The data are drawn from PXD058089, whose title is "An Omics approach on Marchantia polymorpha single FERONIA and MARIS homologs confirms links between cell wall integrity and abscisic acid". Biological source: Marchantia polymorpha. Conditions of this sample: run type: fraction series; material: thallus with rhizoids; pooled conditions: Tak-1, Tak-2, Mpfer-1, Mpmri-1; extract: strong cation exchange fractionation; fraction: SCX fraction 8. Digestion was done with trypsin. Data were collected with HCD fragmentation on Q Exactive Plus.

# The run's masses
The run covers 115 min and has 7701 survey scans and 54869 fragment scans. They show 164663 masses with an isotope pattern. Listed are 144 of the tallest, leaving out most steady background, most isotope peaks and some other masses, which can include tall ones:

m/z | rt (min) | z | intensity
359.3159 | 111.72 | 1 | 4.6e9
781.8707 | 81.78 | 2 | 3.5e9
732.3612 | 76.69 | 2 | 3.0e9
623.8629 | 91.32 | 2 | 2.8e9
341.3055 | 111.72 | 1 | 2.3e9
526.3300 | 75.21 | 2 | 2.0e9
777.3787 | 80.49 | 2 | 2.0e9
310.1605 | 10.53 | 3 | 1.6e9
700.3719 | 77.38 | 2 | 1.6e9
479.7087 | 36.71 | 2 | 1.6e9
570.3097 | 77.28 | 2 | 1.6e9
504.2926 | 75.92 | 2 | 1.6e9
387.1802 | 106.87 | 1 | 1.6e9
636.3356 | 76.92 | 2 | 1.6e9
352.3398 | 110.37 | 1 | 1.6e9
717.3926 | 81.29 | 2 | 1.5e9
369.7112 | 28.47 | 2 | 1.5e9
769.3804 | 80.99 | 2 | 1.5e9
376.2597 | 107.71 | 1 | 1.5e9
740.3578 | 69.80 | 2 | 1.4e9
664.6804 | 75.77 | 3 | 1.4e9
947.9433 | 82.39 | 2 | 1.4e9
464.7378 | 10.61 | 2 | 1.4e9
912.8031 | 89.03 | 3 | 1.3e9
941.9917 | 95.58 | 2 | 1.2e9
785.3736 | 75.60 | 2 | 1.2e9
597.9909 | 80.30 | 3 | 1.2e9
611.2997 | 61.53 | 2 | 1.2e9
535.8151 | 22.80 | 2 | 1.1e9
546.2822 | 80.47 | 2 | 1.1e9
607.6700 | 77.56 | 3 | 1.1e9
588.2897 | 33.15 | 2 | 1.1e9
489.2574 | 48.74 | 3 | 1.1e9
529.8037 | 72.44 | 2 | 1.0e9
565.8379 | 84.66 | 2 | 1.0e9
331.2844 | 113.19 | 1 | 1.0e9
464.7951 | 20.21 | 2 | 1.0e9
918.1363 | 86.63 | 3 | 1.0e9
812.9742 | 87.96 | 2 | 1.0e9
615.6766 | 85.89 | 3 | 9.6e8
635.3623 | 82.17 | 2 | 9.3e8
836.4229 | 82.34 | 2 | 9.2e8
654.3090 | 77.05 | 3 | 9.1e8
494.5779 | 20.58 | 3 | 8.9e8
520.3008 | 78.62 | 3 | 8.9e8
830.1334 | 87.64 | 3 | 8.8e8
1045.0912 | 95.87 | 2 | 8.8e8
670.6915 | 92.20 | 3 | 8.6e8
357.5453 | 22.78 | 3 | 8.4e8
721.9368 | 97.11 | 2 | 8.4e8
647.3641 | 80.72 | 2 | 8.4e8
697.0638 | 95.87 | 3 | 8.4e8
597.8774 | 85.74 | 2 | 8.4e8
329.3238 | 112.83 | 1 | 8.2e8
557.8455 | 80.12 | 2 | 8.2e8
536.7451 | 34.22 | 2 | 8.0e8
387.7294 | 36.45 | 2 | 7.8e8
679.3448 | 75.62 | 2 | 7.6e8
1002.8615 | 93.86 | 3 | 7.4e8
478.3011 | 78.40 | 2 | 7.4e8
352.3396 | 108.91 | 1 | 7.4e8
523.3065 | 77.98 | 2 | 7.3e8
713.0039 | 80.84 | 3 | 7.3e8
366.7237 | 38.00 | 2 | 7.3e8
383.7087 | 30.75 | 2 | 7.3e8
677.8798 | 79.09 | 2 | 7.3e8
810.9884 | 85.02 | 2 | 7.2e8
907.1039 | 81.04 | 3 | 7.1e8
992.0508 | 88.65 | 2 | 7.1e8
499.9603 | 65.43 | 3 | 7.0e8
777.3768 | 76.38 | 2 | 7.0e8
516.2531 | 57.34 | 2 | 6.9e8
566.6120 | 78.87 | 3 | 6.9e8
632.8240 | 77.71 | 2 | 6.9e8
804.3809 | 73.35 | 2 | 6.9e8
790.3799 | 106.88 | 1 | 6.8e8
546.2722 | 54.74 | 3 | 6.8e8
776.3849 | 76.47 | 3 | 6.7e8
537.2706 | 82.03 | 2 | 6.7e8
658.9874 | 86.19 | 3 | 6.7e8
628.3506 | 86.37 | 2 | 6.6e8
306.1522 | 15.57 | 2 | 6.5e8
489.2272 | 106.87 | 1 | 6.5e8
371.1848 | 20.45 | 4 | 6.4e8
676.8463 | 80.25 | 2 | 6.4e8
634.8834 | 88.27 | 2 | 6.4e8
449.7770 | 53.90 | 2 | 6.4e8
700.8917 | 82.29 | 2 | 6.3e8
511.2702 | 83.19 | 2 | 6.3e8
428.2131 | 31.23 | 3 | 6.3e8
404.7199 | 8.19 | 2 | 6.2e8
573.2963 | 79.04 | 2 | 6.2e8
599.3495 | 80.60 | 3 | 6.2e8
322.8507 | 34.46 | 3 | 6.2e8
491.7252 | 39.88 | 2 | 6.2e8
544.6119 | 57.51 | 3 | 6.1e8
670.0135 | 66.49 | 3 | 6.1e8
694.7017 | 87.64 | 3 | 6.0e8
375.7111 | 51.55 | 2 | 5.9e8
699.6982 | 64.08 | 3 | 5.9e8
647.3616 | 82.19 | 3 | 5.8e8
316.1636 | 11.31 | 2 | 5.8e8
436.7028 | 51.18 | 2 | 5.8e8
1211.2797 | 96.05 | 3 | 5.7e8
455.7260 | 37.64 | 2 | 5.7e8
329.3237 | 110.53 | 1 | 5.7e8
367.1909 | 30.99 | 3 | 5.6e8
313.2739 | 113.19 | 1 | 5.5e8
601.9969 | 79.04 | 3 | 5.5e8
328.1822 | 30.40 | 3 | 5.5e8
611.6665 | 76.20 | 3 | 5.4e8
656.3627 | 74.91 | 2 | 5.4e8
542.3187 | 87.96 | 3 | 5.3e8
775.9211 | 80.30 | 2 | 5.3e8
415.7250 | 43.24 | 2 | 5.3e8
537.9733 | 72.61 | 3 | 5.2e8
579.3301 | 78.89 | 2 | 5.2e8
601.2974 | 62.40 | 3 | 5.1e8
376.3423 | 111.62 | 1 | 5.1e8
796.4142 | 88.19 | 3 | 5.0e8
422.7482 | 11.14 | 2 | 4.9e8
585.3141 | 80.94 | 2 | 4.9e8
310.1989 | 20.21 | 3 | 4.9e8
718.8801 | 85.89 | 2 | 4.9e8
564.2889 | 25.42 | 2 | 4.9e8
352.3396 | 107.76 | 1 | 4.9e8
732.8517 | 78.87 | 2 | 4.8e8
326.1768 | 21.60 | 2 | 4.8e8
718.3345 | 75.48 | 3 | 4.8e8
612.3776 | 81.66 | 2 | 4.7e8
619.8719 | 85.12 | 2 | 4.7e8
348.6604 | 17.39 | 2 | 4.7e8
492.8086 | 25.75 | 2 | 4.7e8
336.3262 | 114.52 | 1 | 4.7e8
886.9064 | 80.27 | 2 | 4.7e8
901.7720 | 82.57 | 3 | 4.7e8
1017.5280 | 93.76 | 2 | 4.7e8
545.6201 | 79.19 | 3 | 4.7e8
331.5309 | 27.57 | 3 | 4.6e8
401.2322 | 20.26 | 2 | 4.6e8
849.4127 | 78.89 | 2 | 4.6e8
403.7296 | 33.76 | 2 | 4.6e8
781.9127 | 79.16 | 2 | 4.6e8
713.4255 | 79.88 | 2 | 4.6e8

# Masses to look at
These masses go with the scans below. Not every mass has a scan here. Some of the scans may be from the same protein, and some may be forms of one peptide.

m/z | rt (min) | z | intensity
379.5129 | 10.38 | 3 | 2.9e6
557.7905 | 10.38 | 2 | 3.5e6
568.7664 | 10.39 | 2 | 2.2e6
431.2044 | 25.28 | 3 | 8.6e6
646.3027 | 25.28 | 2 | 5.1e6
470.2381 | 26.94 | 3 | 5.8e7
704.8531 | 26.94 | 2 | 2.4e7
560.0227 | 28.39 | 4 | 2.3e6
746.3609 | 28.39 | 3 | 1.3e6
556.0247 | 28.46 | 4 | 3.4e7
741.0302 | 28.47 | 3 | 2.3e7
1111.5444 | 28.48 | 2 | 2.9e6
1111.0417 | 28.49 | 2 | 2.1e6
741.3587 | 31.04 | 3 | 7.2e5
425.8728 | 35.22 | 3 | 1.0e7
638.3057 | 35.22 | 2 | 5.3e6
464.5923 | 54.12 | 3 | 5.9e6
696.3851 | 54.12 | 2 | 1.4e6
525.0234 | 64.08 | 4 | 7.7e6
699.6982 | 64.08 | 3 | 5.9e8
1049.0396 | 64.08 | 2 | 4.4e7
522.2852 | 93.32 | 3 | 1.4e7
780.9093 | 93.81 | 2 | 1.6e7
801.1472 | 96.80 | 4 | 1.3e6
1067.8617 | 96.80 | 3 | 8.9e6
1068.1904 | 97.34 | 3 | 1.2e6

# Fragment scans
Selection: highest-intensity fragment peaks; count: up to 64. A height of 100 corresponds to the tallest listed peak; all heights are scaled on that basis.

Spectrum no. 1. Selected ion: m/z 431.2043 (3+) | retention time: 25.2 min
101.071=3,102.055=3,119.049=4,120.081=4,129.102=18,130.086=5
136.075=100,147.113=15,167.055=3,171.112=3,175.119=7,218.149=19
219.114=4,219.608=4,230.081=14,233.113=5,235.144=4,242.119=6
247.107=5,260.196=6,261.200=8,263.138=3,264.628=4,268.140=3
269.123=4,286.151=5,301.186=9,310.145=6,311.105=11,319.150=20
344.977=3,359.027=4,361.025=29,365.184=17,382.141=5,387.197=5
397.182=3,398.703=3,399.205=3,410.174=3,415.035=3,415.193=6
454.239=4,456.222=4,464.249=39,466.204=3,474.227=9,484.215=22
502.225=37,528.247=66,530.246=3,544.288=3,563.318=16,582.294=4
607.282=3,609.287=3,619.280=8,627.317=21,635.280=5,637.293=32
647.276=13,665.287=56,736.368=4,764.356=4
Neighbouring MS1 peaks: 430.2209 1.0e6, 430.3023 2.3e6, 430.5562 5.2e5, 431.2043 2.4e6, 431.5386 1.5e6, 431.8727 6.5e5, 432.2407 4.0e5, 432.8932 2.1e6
Identified fragments:
  147.113 y1
  218.149 y2
  365.184 y3
  528.247 y4
  264.628 y4++
  627.317 y5
  286.151 b2
  415.193 b3
  502.225 b4
  665.287 b5
  764.356 b6
  129.102 y1-H2O
  130.086 y1-NH3
  301.186 y3-CH4SO
  464.249 y4-CH4SO
  563.318 y5-CH4SO
  268.140 b2-H2O
  269.123 b2-NH3
  397.182 b3-H2O
  484.215 b4-H2O
  647.276 b5-H2O
  102.055 a1
  387.197 a3
  474.227 a4
  637.293 a5
  235.144 internal YV-CO
  263.138 internal YV
  311.105 internal YM[+15.9949]
  382.141 internal YM[+15.9949]A
  410.174 internal VYM[+15.9949]
  136.075 Imm-Y
Interpretation: ERESYVYM[+15.9949]AK
Posterior probability: 0.99

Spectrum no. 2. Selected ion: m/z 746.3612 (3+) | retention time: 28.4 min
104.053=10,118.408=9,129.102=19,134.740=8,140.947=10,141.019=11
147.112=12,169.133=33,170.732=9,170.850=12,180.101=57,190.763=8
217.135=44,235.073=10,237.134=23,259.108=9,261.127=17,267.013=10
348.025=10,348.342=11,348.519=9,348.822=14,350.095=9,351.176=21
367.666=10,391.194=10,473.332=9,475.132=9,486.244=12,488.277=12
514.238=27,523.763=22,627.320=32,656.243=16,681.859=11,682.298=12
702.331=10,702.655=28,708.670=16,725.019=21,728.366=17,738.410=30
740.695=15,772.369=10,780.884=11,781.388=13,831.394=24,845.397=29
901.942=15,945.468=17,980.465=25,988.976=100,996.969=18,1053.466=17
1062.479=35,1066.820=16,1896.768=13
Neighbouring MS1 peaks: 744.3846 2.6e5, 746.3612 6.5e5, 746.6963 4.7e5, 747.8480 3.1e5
Identified fragments:
  147.112 y1
  488.277 y4
  831.394 y7
  523.763 y9++
  780.884 y13++
  845.397 y14++
  901.942 y15++
  945.468 y16++
  988.976 y17++
  1062.479 y18++
  261.127 b2
  129.102 y1-H2O
  772.369 y13-NH3++
  980.465 y17-NH3++
  740.695 parent-NH3+++
  104.053 Imm-M
  781.388 y13++ M+1
Interpretation: IM[+15.9949]SSIEQKEESKNNDQNVK
Posterior probability: 0.99

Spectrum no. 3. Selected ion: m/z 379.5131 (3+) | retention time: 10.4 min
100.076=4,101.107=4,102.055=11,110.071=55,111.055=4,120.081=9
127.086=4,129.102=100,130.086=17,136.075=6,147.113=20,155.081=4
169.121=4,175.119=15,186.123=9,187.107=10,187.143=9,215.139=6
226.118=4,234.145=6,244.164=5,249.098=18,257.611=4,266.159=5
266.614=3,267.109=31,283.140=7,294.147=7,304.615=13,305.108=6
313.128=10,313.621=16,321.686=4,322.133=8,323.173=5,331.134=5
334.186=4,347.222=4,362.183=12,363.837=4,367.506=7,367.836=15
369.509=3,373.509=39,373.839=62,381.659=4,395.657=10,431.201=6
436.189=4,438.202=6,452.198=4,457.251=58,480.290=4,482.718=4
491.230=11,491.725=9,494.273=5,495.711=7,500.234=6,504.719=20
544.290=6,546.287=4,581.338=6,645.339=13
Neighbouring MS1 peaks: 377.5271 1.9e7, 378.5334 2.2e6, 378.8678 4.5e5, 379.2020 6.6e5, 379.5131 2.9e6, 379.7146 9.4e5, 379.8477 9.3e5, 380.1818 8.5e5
Identified fragments:
  147.113 y1
  234.145 y2
  347.222 y3
  436.189 y7++
  500.234 y8++
  266.159 b2
  266.614 b4++
  331.134 b5++
  395.657 b6++
  452.198 b7++
  495.711 b8++
  129.102 y1-H2O
  130.086 y1-NH3
  491.230 y8-H2O++
  491.725 y8-NH3++
  257.611 b4-H2O++
  322.133 b5-H2O++
  373.509 parent-H2O+++
  373.839 parent-NH3+++
  101.107 Imm-K
  102.055 Imm-E
  110.071 Imm-H
Interpretation: HKVEEELSK with a calcium ion in place of two protons (+37.947 Da) (unlocalised)
Posterior probability: 0.90

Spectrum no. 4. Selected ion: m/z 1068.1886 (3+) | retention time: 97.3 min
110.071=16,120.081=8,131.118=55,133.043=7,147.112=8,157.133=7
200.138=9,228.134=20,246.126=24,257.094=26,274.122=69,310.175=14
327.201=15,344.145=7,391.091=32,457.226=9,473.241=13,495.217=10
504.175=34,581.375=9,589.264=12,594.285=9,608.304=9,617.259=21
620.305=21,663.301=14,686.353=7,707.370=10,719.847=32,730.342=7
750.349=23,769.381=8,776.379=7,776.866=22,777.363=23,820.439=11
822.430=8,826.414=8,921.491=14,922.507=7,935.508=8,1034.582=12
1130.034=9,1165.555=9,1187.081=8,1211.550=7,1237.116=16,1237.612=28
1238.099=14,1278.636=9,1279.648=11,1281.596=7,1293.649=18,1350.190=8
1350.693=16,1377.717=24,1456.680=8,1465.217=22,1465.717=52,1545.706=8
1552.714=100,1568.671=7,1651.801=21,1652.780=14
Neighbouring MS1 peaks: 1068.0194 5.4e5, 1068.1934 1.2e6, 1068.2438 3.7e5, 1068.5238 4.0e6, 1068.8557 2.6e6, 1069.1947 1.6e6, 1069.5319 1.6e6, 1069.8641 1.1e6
Identified fragments:
  147.112 y1
  310.175 y2
  473.241 y3
  620.305 y4
  1281.596 y11
  1552.714 y14
  776.866 y14++
  1130.034 y20++
  1237.116 y22++
  1293.649 y23++
  1350.190 y24++
  1465.217 y26++
  274.122 b2
  504.175 b4
  617.259 b5
  730.342 b6
  719.847 b12++
  246.126 a2
  589.264 a5
  344.145 internal N[+0.9840]DI
  391.091 internal C[+57.0215]N[+0.9840]D
  457.226 internal N[+0.9840]DIL
  495.217 internal IDEH
  110.071 Imm-H
  120.081 Imm-F
  133.043 Imm-C(cam)
  777.363 y14++ M+1
  1237.612 y22++ M+1
  1350.693 y24++ M+1
  1465.717 y26++ M+1
Interpretation: IC[+57.0215]N[+0.9840]DILTIIDEHLVPSSSTGESTVFYYK
Posterior probability: 0.98

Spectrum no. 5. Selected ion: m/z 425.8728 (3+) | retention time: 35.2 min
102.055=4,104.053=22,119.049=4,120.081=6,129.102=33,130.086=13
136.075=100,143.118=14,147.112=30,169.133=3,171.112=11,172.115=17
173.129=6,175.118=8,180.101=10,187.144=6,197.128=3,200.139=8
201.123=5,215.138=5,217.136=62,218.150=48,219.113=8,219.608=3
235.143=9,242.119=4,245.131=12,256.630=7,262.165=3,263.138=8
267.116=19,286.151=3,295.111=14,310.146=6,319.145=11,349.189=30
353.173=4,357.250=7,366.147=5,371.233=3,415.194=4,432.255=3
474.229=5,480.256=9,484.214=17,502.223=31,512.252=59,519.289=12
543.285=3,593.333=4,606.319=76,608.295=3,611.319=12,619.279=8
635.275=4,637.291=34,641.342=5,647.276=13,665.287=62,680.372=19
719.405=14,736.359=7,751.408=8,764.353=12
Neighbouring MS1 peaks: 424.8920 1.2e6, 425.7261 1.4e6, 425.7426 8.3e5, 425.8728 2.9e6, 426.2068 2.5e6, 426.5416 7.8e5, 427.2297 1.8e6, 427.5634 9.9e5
Against scan 1, this peptide measures about 15.99 Da lighter. The peaks in common include scan 1's b2, b3, b4, b5, b6, y1 and y2. Moved by the same mass, divided by the ion's charge: scan 1's y3 to 349.189, y4 to 512.252, y4++ to 256.630, y5 to 611.319.
Identified fragments:
  147.112 y1
  218.150 y2
  349.189 y3
  512.252 y4
  256.630 y4++
  611.319 y5
  286.151 b2
  415.194 b3
  502.223 b4
  665.287 b5
  764.353 b6
  129.102 y1-H2O
  130.086 y1-NH3
  200.139 y2-H2O
  201.123 y2-NH3
  484.214 b4-H2O
  647.276 b5-H2O
  102.055 a1
  474.229 a4
  637.291 a5
  736.359 a6
  235.143 internal YV-CO
  263.138 internal YV
  267.116 internal YM-CO
  295.111 internal YM
  366.147 internal YMA
  104.053 Imm-M
  136.075 Imm-Y
Interpretation: ERESYVYMAK
Posterior probability: 0.99

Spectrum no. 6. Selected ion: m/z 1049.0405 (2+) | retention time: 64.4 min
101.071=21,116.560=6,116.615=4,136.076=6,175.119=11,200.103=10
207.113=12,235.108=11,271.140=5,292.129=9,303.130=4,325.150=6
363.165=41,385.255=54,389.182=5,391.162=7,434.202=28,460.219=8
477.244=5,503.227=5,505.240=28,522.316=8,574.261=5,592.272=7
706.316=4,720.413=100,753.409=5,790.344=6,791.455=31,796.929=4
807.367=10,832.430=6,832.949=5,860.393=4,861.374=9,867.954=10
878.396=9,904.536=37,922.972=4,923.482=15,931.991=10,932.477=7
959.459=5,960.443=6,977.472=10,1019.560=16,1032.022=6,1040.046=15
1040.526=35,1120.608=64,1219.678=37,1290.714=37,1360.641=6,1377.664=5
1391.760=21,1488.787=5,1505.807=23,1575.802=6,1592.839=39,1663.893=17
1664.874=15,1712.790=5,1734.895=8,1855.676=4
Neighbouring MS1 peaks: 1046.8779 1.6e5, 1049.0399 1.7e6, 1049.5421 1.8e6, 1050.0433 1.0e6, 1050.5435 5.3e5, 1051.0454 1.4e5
Identified fragments:
  175.119 y1
  385.255 y3
  522.316 y4
  720.413 y6
  791.455 y7
  904.536 y8
  1019.560 y9
  1120.608 y10
  1219.678 y11
  1290.714 y12
  1391.760 y13
  1505.807 y14
  753.409 y14++
  1592.839 y15
  796.929 y15++
  1663.893 y16
  832.430 y16++
  1734.895 y17
  867.954 y17++
  931.991 y18++
  235.108 b2
  363.165 b3
  434.202 b4
  505.240 b5
  592.272 b6
  706.316 b7
  807.367 b8
  878.396 b9
  977.472 b10
  1377.664 b14
  1488.787 y14-NH3
  1575.802 y15-NH3
  922.972 y18-H2O++
  923.482 y18-NH3++
  574.261 b6-H2O
  790.344 b8-NH3
  860.393 b9-H2O
  861.374 b9-NH3
  959.459 b10-H2O
  960.443 b10-NH3
  1360.641 b14-NH3
  207.113 a2
  477.244 a5
  1040.046 parent-H2O++
  1040.526 parent-NH3++
  200.103 internal QA
  271.140 internal QAA
  292.129 internal YQ
  303.130 internal SNT
  101.071 Imm-Q
  136.076 Imm-Y
Interpretation: AYQAASNTAVTDLAPTHPIR
Posterior probability: 0.99

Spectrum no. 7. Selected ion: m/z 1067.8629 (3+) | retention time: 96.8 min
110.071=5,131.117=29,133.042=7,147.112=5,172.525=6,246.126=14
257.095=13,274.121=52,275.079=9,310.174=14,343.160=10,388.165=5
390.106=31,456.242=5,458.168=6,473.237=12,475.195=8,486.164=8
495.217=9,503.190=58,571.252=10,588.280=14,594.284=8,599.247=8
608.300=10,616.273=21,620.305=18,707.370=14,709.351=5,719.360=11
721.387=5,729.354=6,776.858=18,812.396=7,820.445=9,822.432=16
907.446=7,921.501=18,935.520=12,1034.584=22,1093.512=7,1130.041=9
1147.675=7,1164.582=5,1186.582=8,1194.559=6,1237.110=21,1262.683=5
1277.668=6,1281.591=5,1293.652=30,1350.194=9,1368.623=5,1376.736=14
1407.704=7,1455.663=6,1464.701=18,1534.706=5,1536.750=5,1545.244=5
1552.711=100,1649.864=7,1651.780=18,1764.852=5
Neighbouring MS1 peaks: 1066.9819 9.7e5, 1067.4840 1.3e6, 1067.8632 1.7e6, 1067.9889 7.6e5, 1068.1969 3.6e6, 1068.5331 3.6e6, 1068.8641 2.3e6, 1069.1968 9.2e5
Relative to scan 4, the neutral mass is about 0.98 Da lighter. Recurring here: scan 4's y4, y11, y14, y14++, y20++, y22++, y23++ and y24++. Moved by the same mass, divided by the ion's charge: that scan's b4 to 503.190, b5 to 616.273, b6 to 729.354, b12++ to 719.360, y26++ to 1464.701.
Identified fragments:
  147.112 y1
  310.174 y2
  473.237 y3
  620.305 y4
  907.446 y7
  1093.512 y9
  1194.559 y10
  1281.591 y11
  1368.623 y12
  1455.663 y13
  1552.711 y14
  776.858 y14++
  1651.780 y15
  1764.852 y16
  1130.041 y20++
  1186.582 y21++
  1237.110 y22++
  1293.652 y23++
  1350.194 y24++
  1407.704 y25++
  1464.701 y26++
  274.121 b2
  388.165 b3
  503.190 b4
  616.273 b5
  729.354 b6
  719.360 b12++
  1649.864 b14
  1534.706 y14-H2O
  486.164 b4-NH3
  599.247 b5-NH3
  812.396 b7-H2O
  246.126 a2
  475.195 a4
  588.280 a5
  275.079 internal C[+57.0215]N
  343.160 internal NDI
  390.106 internal C[+57.0215]ND
  456.242 internal NDIL
  495.217 internal IDEH
  110.071 Imm-H
  133.042 Imm-C(cam)
Interpretation: IC[+57.0215]NDILTIIDEHLVPSSSTGESTVFYYK
Posterior probability: 0.99

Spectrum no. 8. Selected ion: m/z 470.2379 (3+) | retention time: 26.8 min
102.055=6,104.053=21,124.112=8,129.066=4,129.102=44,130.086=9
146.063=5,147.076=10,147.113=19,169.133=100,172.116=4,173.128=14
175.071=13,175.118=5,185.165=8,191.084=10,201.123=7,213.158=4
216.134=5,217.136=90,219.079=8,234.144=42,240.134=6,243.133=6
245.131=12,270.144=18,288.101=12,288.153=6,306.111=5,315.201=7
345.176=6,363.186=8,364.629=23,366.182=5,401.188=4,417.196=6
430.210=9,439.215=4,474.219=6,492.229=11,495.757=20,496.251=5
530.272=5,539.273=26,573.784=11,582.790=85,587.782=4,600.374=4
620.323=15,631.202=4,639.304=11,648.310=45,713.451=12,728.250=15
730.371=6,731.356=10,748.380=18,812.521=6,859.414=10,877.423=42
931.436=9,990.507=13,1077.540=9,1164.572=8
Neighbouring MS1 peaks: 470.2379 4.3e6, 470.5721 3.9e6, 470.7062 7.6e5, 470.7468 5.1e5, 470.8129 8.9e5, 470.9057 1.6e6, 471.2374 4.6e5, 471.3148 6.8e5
Identified fragments:
  147.113 y1
  234.144 y2
  363.186 y3
  492.229 y4
  620.323 y5
  748.380 y6
  877.423 y7
  439.215 y7++
  990.507 y8
  495.757 y8++
  1077.540 y9
  539.273 y9++
  1164.572 y10
  582.790 y10++
  648.310 y11++
  245.131 b2
  129.102 y1-H2O
  130.086 y1-NH3
  216.134 y2-H2O
  345.176 y3-H2O
  474.219 y4-H2O
  730.371 y6-H2O
  731.356 y6-NH3
  366.182 y6-NH3++
  859.414 y7-H2O
  430.210 y7-H2O++
  530.272 y9-H2O++
  573.784 y10-H2O++
  639.304 y11-H2O++
  401.188 b4-H2O
  217.136 a2
  147.076 internal SS-CO
  173.128 internal SI-CO
  175.071 internal SS
  191.084 internal MS-CO
  201.123 internal SI
  219.079 internal MS
  243.133 internal IE
  270.144 internal SSI-H2O
  288.101 internal MSS-H2O
  288.153 internal SSI
  306.111 internal MSS
  417.196 internal SSIE
  102.055 Imm-E
  104.053 Imm-M
Interpretation: IMSSIEQKEESK
Posterior probability: 0.99
Probable second peptide in the scan: KVIITAPAK/2 at m/z 470.81, with y3 315.201, y6 600.374, y7 713.451, y8 812.521

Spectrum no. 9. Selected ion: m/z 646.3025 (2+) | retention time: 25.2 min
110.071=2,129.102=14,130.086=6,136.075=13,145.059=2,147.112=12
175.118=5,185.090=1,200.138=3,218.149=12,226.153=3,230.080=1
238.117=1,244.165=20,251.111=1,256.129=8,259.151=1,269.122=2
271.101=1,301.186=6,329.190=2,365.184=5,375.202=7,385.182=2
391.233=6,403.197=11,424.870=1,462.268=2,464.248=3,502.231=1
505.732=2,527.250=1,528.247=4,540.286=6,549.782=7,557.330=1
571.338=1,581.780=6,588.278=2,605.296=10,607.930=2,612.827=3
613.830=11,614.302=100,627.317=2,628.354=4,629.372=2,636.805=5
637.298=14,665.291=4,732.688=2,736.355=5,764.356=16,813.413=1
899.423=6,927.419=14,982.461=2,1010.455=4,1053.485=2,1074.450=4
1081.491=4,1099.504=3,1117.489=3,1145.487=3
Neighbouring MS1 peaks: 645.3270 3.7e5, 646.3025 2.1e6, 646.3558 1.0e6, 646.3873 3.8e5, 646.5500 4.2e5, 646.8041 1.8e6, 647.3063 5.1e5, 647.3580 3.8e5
The same neutral mass as scan 1, at another charge and at about the same time. The peaks in common include scan 1's b5, b6, y1, y2, y3, y4 and y5.
Identified fragments:
  147.112 y1
  218.149 y2
  365.184 y3
  528.247 y4
  627.317 y5
  581.780 y9++
  665.291 b5
  764.356 b6
  927.419 b7
  1074.450 b8
  1145.487 b9
  129.102 y1-H2O
  130.086 y1-NH3
  200.138 y2-H2O
  301.186 y3-CH4SO
  464.248 y4-CH4SO
  813.413 y7-CH4SO
  549.782 y9-CH4SO++
  269.122 b2-NH3
  1010.455 b8-CH4SO
  1081.491 b9-CH4SO
  736.355 a6
  899.423 a7
  1117.489 a9
  614.302 parent-CH4SO++
  637.298 parent-H2O++
  136.075 Imm-Y
Interpretation: ERESYVYM[+15.9949]AK
Posterior probability: 0.99

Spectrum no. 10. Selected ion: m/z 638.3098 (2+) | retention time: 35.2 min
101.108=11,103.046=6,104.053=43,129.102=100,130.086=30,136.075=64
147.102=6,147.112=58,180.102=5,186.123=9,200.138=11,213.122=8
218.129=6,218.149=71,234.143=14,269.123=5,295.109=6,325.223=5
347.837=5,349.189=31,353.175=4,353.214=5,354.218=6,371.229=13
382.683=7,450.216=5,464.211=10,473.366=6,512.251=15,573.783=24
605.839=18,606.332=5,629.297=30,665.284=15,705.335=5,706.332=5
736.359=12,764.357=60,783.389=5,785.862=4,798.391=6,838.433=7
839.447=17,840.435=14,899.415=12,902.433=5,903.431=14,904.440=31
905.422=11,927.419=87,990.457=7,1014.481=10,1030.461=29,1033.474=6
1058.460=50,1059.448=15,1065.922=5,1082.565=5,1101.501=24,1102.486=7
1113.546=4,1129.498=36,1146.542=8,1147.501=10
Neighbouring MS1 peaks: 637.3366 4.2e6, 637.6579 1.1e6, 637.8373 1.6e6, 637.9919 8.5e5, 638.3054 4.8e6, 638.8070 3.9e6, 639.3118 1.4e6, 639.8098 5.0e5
The same neutral mass as scan 5, at another charge and at about the same time. The peaks in common include that scan's b5, b6, y1, y2, y3 and y4.
Identified fragments:
  147.112 y1
  218.149 y2
  349.189 y3
  512.251 y4
  990.457 y8
  573.783 y9++
  665.284 b5
  764.357 b6
  382.683 b6++
  927.419 b7
  464.211 b7++
  1058.460 b8
  1129.498 b9
  129.102 y1-H2O
  130.086 y1-NH3
  200.138 y2-H2O
  269.123 b2-NH3
  736.359 a6
  1030.461 a8
  1101.501 a9
  629.297 parent-H2O++
  295.109 internal YM
  101.108 Imm-K
  104.053 Imm-M
  136.075 Imm-Y
Interpretation: ERESYVYMAK
Posterior probability: 0.90

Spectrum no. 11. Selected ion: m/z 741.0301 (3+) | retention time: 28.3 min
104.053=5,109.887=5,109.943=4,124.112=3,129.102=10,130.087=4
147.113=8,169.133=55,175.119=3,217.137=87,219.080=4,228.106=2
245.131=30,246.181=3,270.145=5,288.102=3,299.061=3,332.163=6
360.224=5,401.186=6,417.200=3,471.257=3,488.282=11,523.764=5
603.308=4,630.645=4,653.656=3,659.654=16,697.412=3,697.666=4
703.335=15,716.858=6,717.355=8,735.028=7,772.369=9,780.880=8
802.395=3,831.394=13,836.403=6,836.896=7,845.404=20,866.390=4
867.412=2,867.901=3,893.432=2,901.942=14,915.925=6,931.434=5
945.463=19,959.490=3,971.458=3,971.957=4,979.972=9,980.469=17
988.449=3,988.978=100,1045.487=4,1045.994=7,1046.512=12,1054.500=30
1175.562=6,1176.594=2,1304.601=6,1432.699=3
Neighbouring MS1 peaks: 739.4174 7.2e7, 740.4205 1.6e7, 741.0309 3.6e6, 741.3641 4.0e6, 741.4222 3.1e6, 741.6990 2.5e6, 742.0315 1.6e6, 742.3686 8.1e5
Against scan 2, the neutral mass is about 15.99 Da lighter. The peaks in common include scan 2's y1, y4, y7, y13++, y14++, y15++, y16++ and y17++. Moved by the same mass, divided by the ion's charge: scan 2's b2 to 245.131, y18++ to 1054.500.
Identified fragments:
  147.113 y1
  246.181 y2
  360.224 y3
  488.282 y4
  603.308 y5
  717.355 y6
  831.394 y7
  959.490 y8
  1304.601 y11
  1432.699 y12
  716.858 y12++
  780.880 y13++
  845.404 y14++
  901.942 y15++
  945.463 y16++
  630.645 y16+++
  988.978 y17++
  659.654 y17+++
  1054.500 y18++
  703.335 y18+++
  245.131 b2
  332.163 b3
  1046.512 b9
  523.764 b9++
  1175.562 b10
  931.434 b16++
  988.449 b17++
  129.102 y1-H2O
  130.087 y1-NH3
  471.257 y4-NH3
  836.403 y14-H2O++
  836.896 y14-NH3++
  893.432 y15-NH3++
  979.972 y17-H2O++
  980.469 y17-NH3++
  1045.487 y18-H2O++
  1045.994 y18-NH3++
  401.186 b4-H2O
  217.137 a2
  735.028 parent-H2O+++
  219.080 internal MS
  417.200 internal SSIE
  104.053 Imm-M
Interpretation: IMSSIEQKEESKNNDQNVK
Posterior probability: 0.99

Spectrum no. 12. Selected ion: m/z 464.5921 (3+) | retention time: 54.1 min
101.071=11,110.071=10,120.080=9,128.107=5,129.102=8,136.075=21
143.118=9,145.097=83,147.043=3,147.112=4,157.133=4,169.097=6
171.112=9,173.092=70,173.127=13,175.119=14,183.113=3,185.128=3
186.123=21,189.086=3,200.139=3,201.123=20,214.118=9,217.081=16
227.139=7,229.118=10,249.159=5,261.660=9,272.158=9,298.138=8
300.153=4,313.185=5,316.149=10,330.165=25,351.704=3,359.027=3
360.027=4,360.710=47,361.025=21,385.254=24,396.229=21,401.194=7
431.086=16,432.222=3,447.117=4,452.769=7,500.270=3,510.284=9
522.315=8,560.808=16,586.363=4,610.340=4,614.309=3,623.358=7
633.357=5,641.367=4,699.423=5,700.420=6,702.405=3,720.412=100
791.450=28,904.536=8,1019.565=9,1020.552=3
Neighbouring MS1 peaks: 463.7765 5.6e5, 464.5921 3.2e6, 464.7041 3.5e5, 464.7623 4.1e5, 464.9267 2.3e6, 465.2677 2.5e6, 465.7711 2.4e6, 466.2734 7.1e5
Against scan 6, this peptide measures about 705.31 Da lighter. The peaks in common include scan 6's y1, y3, y4, y6, y7, y8 and y9. Shifted by that mass: scan 6's b10 to 272.158 (b3 here).
Identified fragments:
  175.119 y1
  385.254 y3
  522.315 y4
  261.660 y4++
  623.358 y5
  720.412 y6
  360.710 y6++
  791.450 y7
  396.229 y7++
  904.536 y8
  452.769 y8++
  1019.565 y9
  510.284 y9++
  560.808 y10++
  610.340 y11++
  173.092 b2
  272.158 b3
  702.405 y6-H2O
  351.704 y6-H2O++
  145.097 a2
  143.118 internal AV-CO
  157.133 internal LA-CO
  169.097 internal AP
  171.112 internal AV
  173.127 internal VT-CO
  183.113 internal VT-H2O
  185.128 internal LA
  189.086 internal TD-CO
  201.123 internal VT
  217.081 internal TD
  229.118 internal DL
  298.138 internal VTD-H2O
  300.153 internal DLA
  316.149 internal VTD
  330.165 internal TDL
  110.071 Imm-H
Interpretation: TAVTDLAPTHPIR
Posterior probability: 0.99

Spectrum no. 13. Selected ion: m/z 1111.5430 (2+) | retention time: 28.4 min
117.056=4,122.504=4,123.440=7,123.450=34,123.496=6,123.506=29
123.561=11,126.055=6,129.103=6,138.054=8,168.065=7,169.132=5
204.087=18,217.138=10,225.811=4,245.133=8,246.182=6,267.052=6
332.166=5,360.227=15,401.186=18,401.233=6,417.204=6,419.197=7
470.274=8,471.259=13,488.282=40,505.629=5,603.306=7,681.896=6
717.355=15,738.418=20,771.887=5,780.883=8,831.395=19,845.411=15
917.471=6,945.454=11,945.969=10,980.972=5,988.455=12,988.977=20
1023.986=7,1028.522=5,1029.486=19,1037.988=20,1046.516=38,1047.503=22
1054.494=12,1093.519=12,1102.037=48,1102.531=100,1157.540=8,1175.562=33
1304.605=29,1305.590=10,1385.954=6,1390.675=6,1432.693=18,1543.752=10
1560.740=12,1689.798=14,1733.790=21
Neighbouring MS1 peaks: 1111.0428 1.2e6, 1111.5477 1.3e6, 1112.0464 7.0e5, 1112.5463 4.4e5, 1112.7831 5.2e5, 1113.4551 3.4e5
Identified fragments:
  246.182 y2
  360.227 y3
  488.282 y4
  603.306 y5
  717.355 y6
  831.395 y7
  1304.605 y11
  1432.693 y12
  1560.740 y13
  780.883 y13++
  1689.798 y14
  845.411 y14++
  945.454 y16++
  988.977 y17++
  1054.494 y18++
  245.133 b2
  332.166 b3
  419.197 b4
  917.471 b8
  1046.516 b9
  1175.562 b10
  1390.675 b12
  1733.790 b15
  988.455 b17++
  1037.988 b18++
  129.103 y1-H2O
  470.274 y4-H2O
  471.259 y4-NH3
  1543.752 y13-NH3
  771.887 y13-H2O++
  401.186 b4-H2O
  1028.522 b9-H2O
  1029.486 b9-NH3
  1157.540 b10-H2O
  217.138 a2
  1102.037 parent-H2O++
  1102.531 parent-NH3++
Interpretation: IMSSIEQKEESKNNDQNVK at M+1
Posterior probability: 0.99

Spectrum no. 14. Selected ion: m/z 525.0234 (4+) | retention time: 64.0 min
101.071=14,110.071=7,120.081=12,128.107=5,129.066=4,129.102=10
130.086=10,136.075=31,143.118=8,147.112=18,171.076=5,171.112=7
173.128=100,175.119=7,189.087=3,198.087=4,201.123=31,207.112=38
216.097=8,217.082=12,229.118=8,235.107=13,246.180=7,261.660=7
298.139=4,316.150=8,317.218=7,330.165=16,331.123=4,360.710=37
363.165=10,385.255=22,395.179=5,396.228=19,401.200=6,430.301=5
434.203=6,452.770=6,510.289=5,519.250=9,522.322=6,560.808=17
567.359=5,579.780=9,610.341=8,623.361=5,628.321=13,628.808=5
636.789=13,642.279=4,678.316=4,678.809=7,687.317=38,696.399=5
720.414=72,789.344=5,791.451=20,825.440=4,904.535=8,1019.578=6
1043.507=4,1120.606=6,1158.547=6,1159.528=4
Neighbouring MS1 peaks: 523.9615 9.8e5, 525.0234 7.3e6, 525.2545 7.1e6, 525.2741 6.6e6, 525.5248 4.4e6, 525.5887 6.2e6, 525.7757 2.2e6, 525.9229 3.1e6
Same neutral mass as scan 6, in a different charge state and at about the same time. Recurring here: scan 6's b3, b4, y1, y3, y6, y7, y8 and y10.
Identified fragments:
  175.119 y1
  385.255 y3
  261.660 y4++
  623.361 y5
  720.414 y6
  360.710 y6++
  791.451 y7
  396.228 y7++
  904.535 y8
  452.770 y8++
  510.289 y9++
  1120.606 y10
  560.808 y10++
  610.341 y11++
  235.107 b2
  363.165 b3
  434.203 b4
  789.344 b8-H2O
  207.112 a2
  143.118 internal AV-CO
  171.112 internal AV
  173.128 internal VT-CO
  189.087 internal TD-CO
  198.087 internal NT-H2O
  201.123 internal VT
  216.097 internal NT
  217.082 internal TD
  229.118 internal DL
  298.139 internal VTD-H2O
  316.150 internal VTD
  330.165 internal TDL
  401.200 internal TDLA
  101.071 Imm-Q
  110.071 Imm-H
  136.075 Imm-Y
Interpretation: AYQAASNTAVTDLAPTHPIR
Posterior probability: 0.99

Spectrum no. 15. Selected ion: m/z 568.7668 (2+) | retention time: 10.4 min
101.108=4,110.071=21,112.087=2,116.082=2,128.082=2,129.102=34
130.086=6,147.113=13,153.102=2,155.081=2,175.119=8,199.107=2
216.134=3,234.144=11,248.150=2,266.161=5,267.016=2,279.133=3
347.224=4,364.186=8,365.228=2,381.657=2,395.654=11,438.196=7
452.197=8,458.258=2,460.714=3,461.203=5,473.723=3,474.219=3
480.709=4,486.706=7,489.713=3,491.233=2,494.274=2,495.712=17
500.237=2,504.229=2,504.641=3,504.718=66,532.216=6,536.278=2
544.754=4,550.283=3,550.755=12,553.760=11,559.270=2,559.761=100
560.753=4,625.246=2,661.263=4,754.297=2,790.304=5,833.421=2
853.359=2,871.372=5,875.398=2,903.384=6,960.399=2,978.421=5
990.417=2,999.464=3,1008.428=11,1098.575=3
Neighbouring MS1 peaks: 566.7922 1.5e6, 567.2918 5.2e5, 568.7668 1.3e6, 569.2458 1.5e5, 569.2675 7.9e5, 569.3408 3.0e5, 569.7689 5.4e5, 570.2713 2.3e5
Same neutral mass as scan 3, at another charge and at about the same time. Recurring here: scan 3's b2, b6++, b7++, b8++, y1, y2, y3 and y8++.
Identified fragments:
  147.113 y1
  234.144 y2
  347.224 y3
  871.372 y7
  999.464 y8
  500.237 y8++
  266.161 b2
  365.228 b3
  532.216 b4
  661.263 b5
  790.304 b6
  395.654 b6++
  903.384 b7
  452.197 b7++
  990.417 b8
  495.712 b8++
  129.102 y1-H2O
  130.086 y1-NH3
  216.134 y2-H2O
  458.258 y4-H2O
  754.297 y6-H2O
  853.359 y7-H2O
  491.233 y8-H2O++
  248.150 b2-H2O
  486.706 b8-H2O++
  559.761 parent-H2O++
  101.108 Imm-K
  110.071 Imm-H
Interpretation: HKVEEELSK with a calcium ion in place of two protons (+37.947 Da) (unlocalised)
Posterior probability: 0.90

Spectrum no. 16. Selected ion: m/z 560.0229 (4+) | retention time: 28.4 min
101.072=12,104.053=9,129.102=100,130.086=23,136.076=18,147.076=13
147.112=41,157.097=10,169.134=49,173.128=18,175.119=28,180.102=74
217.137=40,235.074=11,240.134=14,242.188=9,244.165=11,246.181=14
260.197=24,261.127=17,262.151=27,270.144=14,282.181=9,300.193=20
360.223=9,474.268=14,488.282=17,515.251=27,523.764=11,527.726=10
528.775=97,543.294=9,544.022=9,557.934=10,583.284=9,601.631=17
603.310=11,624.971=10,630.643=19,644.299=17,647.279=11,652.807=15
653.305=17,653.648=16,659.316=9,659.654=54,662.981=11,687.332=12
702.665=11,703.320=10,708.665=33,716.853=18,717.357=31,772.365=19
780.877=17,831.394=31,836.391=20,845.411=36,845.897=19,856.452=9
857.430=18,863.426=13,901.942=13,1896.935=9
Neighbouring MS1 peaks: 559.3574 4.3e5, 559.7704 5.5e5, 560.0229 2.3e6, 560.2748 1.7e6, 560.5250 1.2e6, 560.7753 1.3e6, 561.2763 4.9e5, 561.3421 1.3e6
The same neutral mass as scan 2, at another charge and at about the same time. Shared peaks include scan 2's b2, y1, y4, y7, y9++, y13++, y14++ and y15++.
Identified fragments:
  147.112 y1
  246.181 y2
  360.223 y3
  488.282 y4
  603.310 y5
  717.357 y6
  831.394 y7
  523.764 y9++
  652.807 y11++
  716.853 y12++
  780.877 y13++
  845.411 y14++
  901.942 y15++
  601.631 y15+++
  630.643 y16+++
  659.654 y17+++
  708.665 y18+++
  261.127 b2
  129.102 y1-H2O
  130.086 y1-NH3
  515.251 y9-NH3++
  644.299 y11-NH3++
  772.365 y13-NH3++
  836.391 y14-H2O++
  544.022 parent-CH4SO++++
  101.072 Imm-Q
  104.053 Imm-M
  653.305 y11++ M+1
Interpretation: IM[+15.9949]SSIEQKEESKNNDQNVK
Posterior probability: 0.99

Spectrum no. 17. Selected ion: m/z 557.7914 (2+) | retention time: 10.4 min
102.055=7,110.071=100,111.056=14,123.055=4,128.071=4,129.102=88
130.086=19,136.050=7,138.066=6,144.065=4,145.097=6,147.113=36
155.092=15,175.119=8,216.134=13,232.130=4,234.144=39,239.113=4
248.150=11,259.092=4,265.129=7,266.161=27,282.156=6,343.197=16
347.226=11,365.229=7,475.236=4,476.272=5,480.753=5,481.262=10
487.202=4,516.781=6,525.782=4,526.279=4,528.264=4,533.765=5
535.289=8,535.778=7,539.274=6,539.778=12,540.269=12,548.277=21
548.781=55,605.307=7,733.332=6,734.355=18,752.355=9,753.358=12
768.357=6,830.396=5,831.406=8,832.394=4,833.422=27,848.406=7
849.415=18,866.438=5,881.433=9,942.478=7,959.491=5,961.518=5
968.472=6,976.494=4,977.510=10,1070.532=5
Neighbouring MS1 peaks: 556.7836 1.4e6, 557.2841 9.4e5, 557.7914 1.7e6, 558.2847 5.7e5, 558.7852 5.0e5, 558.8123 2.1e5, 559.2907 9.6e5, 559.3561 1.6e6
Against scan 3, this peptide measures about 21.95 Da lighter. Shared peaks include scan 3's y1, y2 and y3.
Identified fragments:
  147.113 y1
  234.144 y2
  347.226 y3
  476.272 y4
  605.307 y5
  734.355 y6
  833.422 y7
  961.518 y8
  481.262 y8++
  282.156 b2
  768.357 b6
  881.433 b7
  968.472 b8
  129.102 y1-H2O
  130.086 y1-NH3
  216.134 y2-H2O
  265.129 b2-NH3
  548.781 parent-H2O++
  259.092 internal EE
  487.202 internal VEEE
  102.055 Imm-E
  110.071 Imm-H
Interpretation: H[+15.9949]KVEEELSK
Posterior probability: 0.55
Could also be: none of these - 0.45

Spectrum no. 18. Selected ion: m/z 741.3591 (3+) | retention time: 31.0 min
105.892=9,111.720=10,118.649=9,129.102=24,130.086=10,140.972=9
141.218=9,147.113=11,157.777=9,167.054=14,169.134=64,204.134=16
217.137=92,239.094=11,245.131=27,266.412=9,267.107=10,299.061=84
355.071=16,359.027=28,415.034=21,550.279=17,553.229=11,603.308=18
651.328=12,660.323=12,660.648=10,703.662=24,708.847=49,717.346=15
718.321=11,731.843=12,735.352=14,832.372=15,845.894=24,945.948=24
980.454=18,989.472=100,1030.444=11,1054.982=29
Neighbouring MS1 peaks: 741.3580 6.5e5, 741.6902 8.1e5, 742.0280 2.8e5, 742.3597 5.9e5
Against scan 11, the neutral mass is about 0.99 Da heavier. Shared peaks include scan 11's b2, y1 and y5. Moved by the same mass, divided by the ion's charge: scan 11's y7 to 832.372, y12++ to 717.346, y14++ to 845.894, y16++ to 945.948, y17++ to 989.472.
Identified fragments:
  147.113 y1
  603.308 y5
  832.372 y7
  717.346 y12++
  845.894 y14++
  945.948 y16++
  989.472 y17++
  1054.982 y18++
  703.662 y18+++
  245.131 b2
  129.102 y1-H2O
  130.086 y1-NH3
  217.137 a2
  735.352 parent-H2O+++
Interpretation: IMSSIEQKEESKNN[+0.9840]DQNVK
Posterior probability: 0.70
Could also be: IMSSIEQKEESKN[+0.9840]NDQNVK - 0.15; none of these - 0.15
The doubt is over which residue is modified.

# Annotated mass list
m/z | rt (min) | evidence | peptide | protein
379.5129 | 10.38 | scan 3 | HKVEEELSK with a calcium ion in place of two protons (+37.947 Da); the site is not settled | 14-3-3 domain-containing protein (A0AAF6BZG6)
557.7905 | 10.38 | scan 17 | H[+15.9949]KVEEELSK (uncertain) | 14-3-3 domain-containing protein (A0AAF6BZG6), if the peptide is right
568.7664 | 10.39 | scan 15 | HKVEEELSK + a calcium ion in place of two protons (+37.947 Da) (site open) | 14-3-3 domain-containing protein (A0AAF6BZG6)
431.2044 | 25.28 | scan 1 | ERESYVYM[+15.9949]AK | 14-3-3 domain-containing protein (A0AAF6BZG6)
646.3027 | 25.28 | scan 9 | ERESYVYM[+15.9949]AK | 14-3-3 domain-containing protein (A0AAF6BZG6)
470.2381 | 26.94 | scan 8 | IMSSIEQKEESK | 14-3-3 domain-containing protein (A0AAF6BZG6)
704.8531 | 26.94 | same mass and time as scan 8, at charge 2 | IMSSIEQKEESK | 14-3-3 domain-containing protein (A0AAF6BZG6)
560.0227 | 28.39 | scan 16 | IM[+15.9949]SSIEQKEESKNNDQNVK | 14-3-3 domain-containing protein (A0AAF6BZG6)
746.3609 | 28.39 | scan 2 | IM[+15.9949]SSIEQKEESKNNDQNVK | 14-3-3 domain-containing protein (A0AAF6BZG6)
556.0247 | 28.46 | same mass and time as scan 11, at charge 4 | IMSSIEQKEESKNNDQNVK | 14-3-3 domain-containing protein (A0AAF6BZG6)
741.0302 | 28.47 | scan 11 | IMSSIEQKEESKNNDQNVK | 14-3-3 domain-containing protein (A0AAF6BZG6)
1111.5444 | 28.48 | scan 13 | IMSSIEQKEESKNNDQNVK at M+1 | 14-3-3 domain-containing protein (A0AAF6BZG6)
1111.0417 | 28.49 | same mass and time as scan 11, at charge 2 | IMSSIEQKEESKNNDQNVK | 14-3-3 domain-containing protein (A0AAF6BZG6)
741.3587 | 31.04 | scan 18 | IMSSIEQKEESKNN[+0.9840]DQNVK (site uncertain) | 14-3-3 domain-containing protein (A0AAF6BZG6)
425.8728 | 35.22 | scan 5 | ERESYVYMAK | 14-3-3 domain-containing protein (A0AAF6BZG6)
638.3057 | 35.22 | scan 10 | ERESYVYMAK | 14-3-3 domain-containing protein (A0AAF6BZG6)
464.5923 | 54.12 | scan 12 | TAVTDLAPTHPIR | 14-3-3 domain-containing protein (A0AAF6BZG6)
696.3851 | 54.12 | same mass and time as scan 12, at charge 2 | TAVTDLAPTHPIR | 14-3-3 domain-containing protein (A0AAF6BZG6)
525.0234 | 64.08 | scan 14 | AYQAASNTAVTDLAPTHPIR | 14-3-3 domain-containing protein (A0AAF6BZG6)
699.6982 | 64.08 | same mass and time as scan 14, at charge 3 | AYQAASNTAVTDLAPTHPIR | 14-3-3 domain-containing protein (A0AAF6BZG6)
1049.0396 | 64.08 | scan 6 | AYQAASNTAVTDLAPTHPIR | 14-3-3 domain-containing protein (A0AAF6BZG6)
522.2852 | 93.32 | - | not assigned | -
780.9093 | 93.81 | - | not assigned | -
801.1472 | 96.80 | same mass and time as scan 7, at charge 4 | IC[+57.0215]NDILTIIDEHLVPSSSTGESTVFYYK | 14-3-3 domain-containing protein (A0AAF6BZG6)
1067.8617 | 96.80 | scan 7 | IC[+57.0215]NDILTIIDEHLVPSSSTGESTVFYYK | 14-3-3 domain-containing protein (A0AAF6BZG6)
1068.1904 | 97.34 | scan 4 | IC[+57.0215]N[+0.9840]DILTIIDEHLVPSSSTGESTVFYYK | 14-3-3 domain-containing protein (A0AAF6BZG6)

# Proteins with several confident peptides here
- Scans 1, 2, 3, 4, 5, 6, 7, 8, 9, 10, 11, 12, 13, 14, 15, 16 and 18: 7 peptides of 14-3-3 domain-containing protein (Mp_7g14230, A0AAF6BZG6). These scans cover residues 6-15, 65-83, 90-126 and 154-173 of its 264 residues. Scan 17 may belong here too.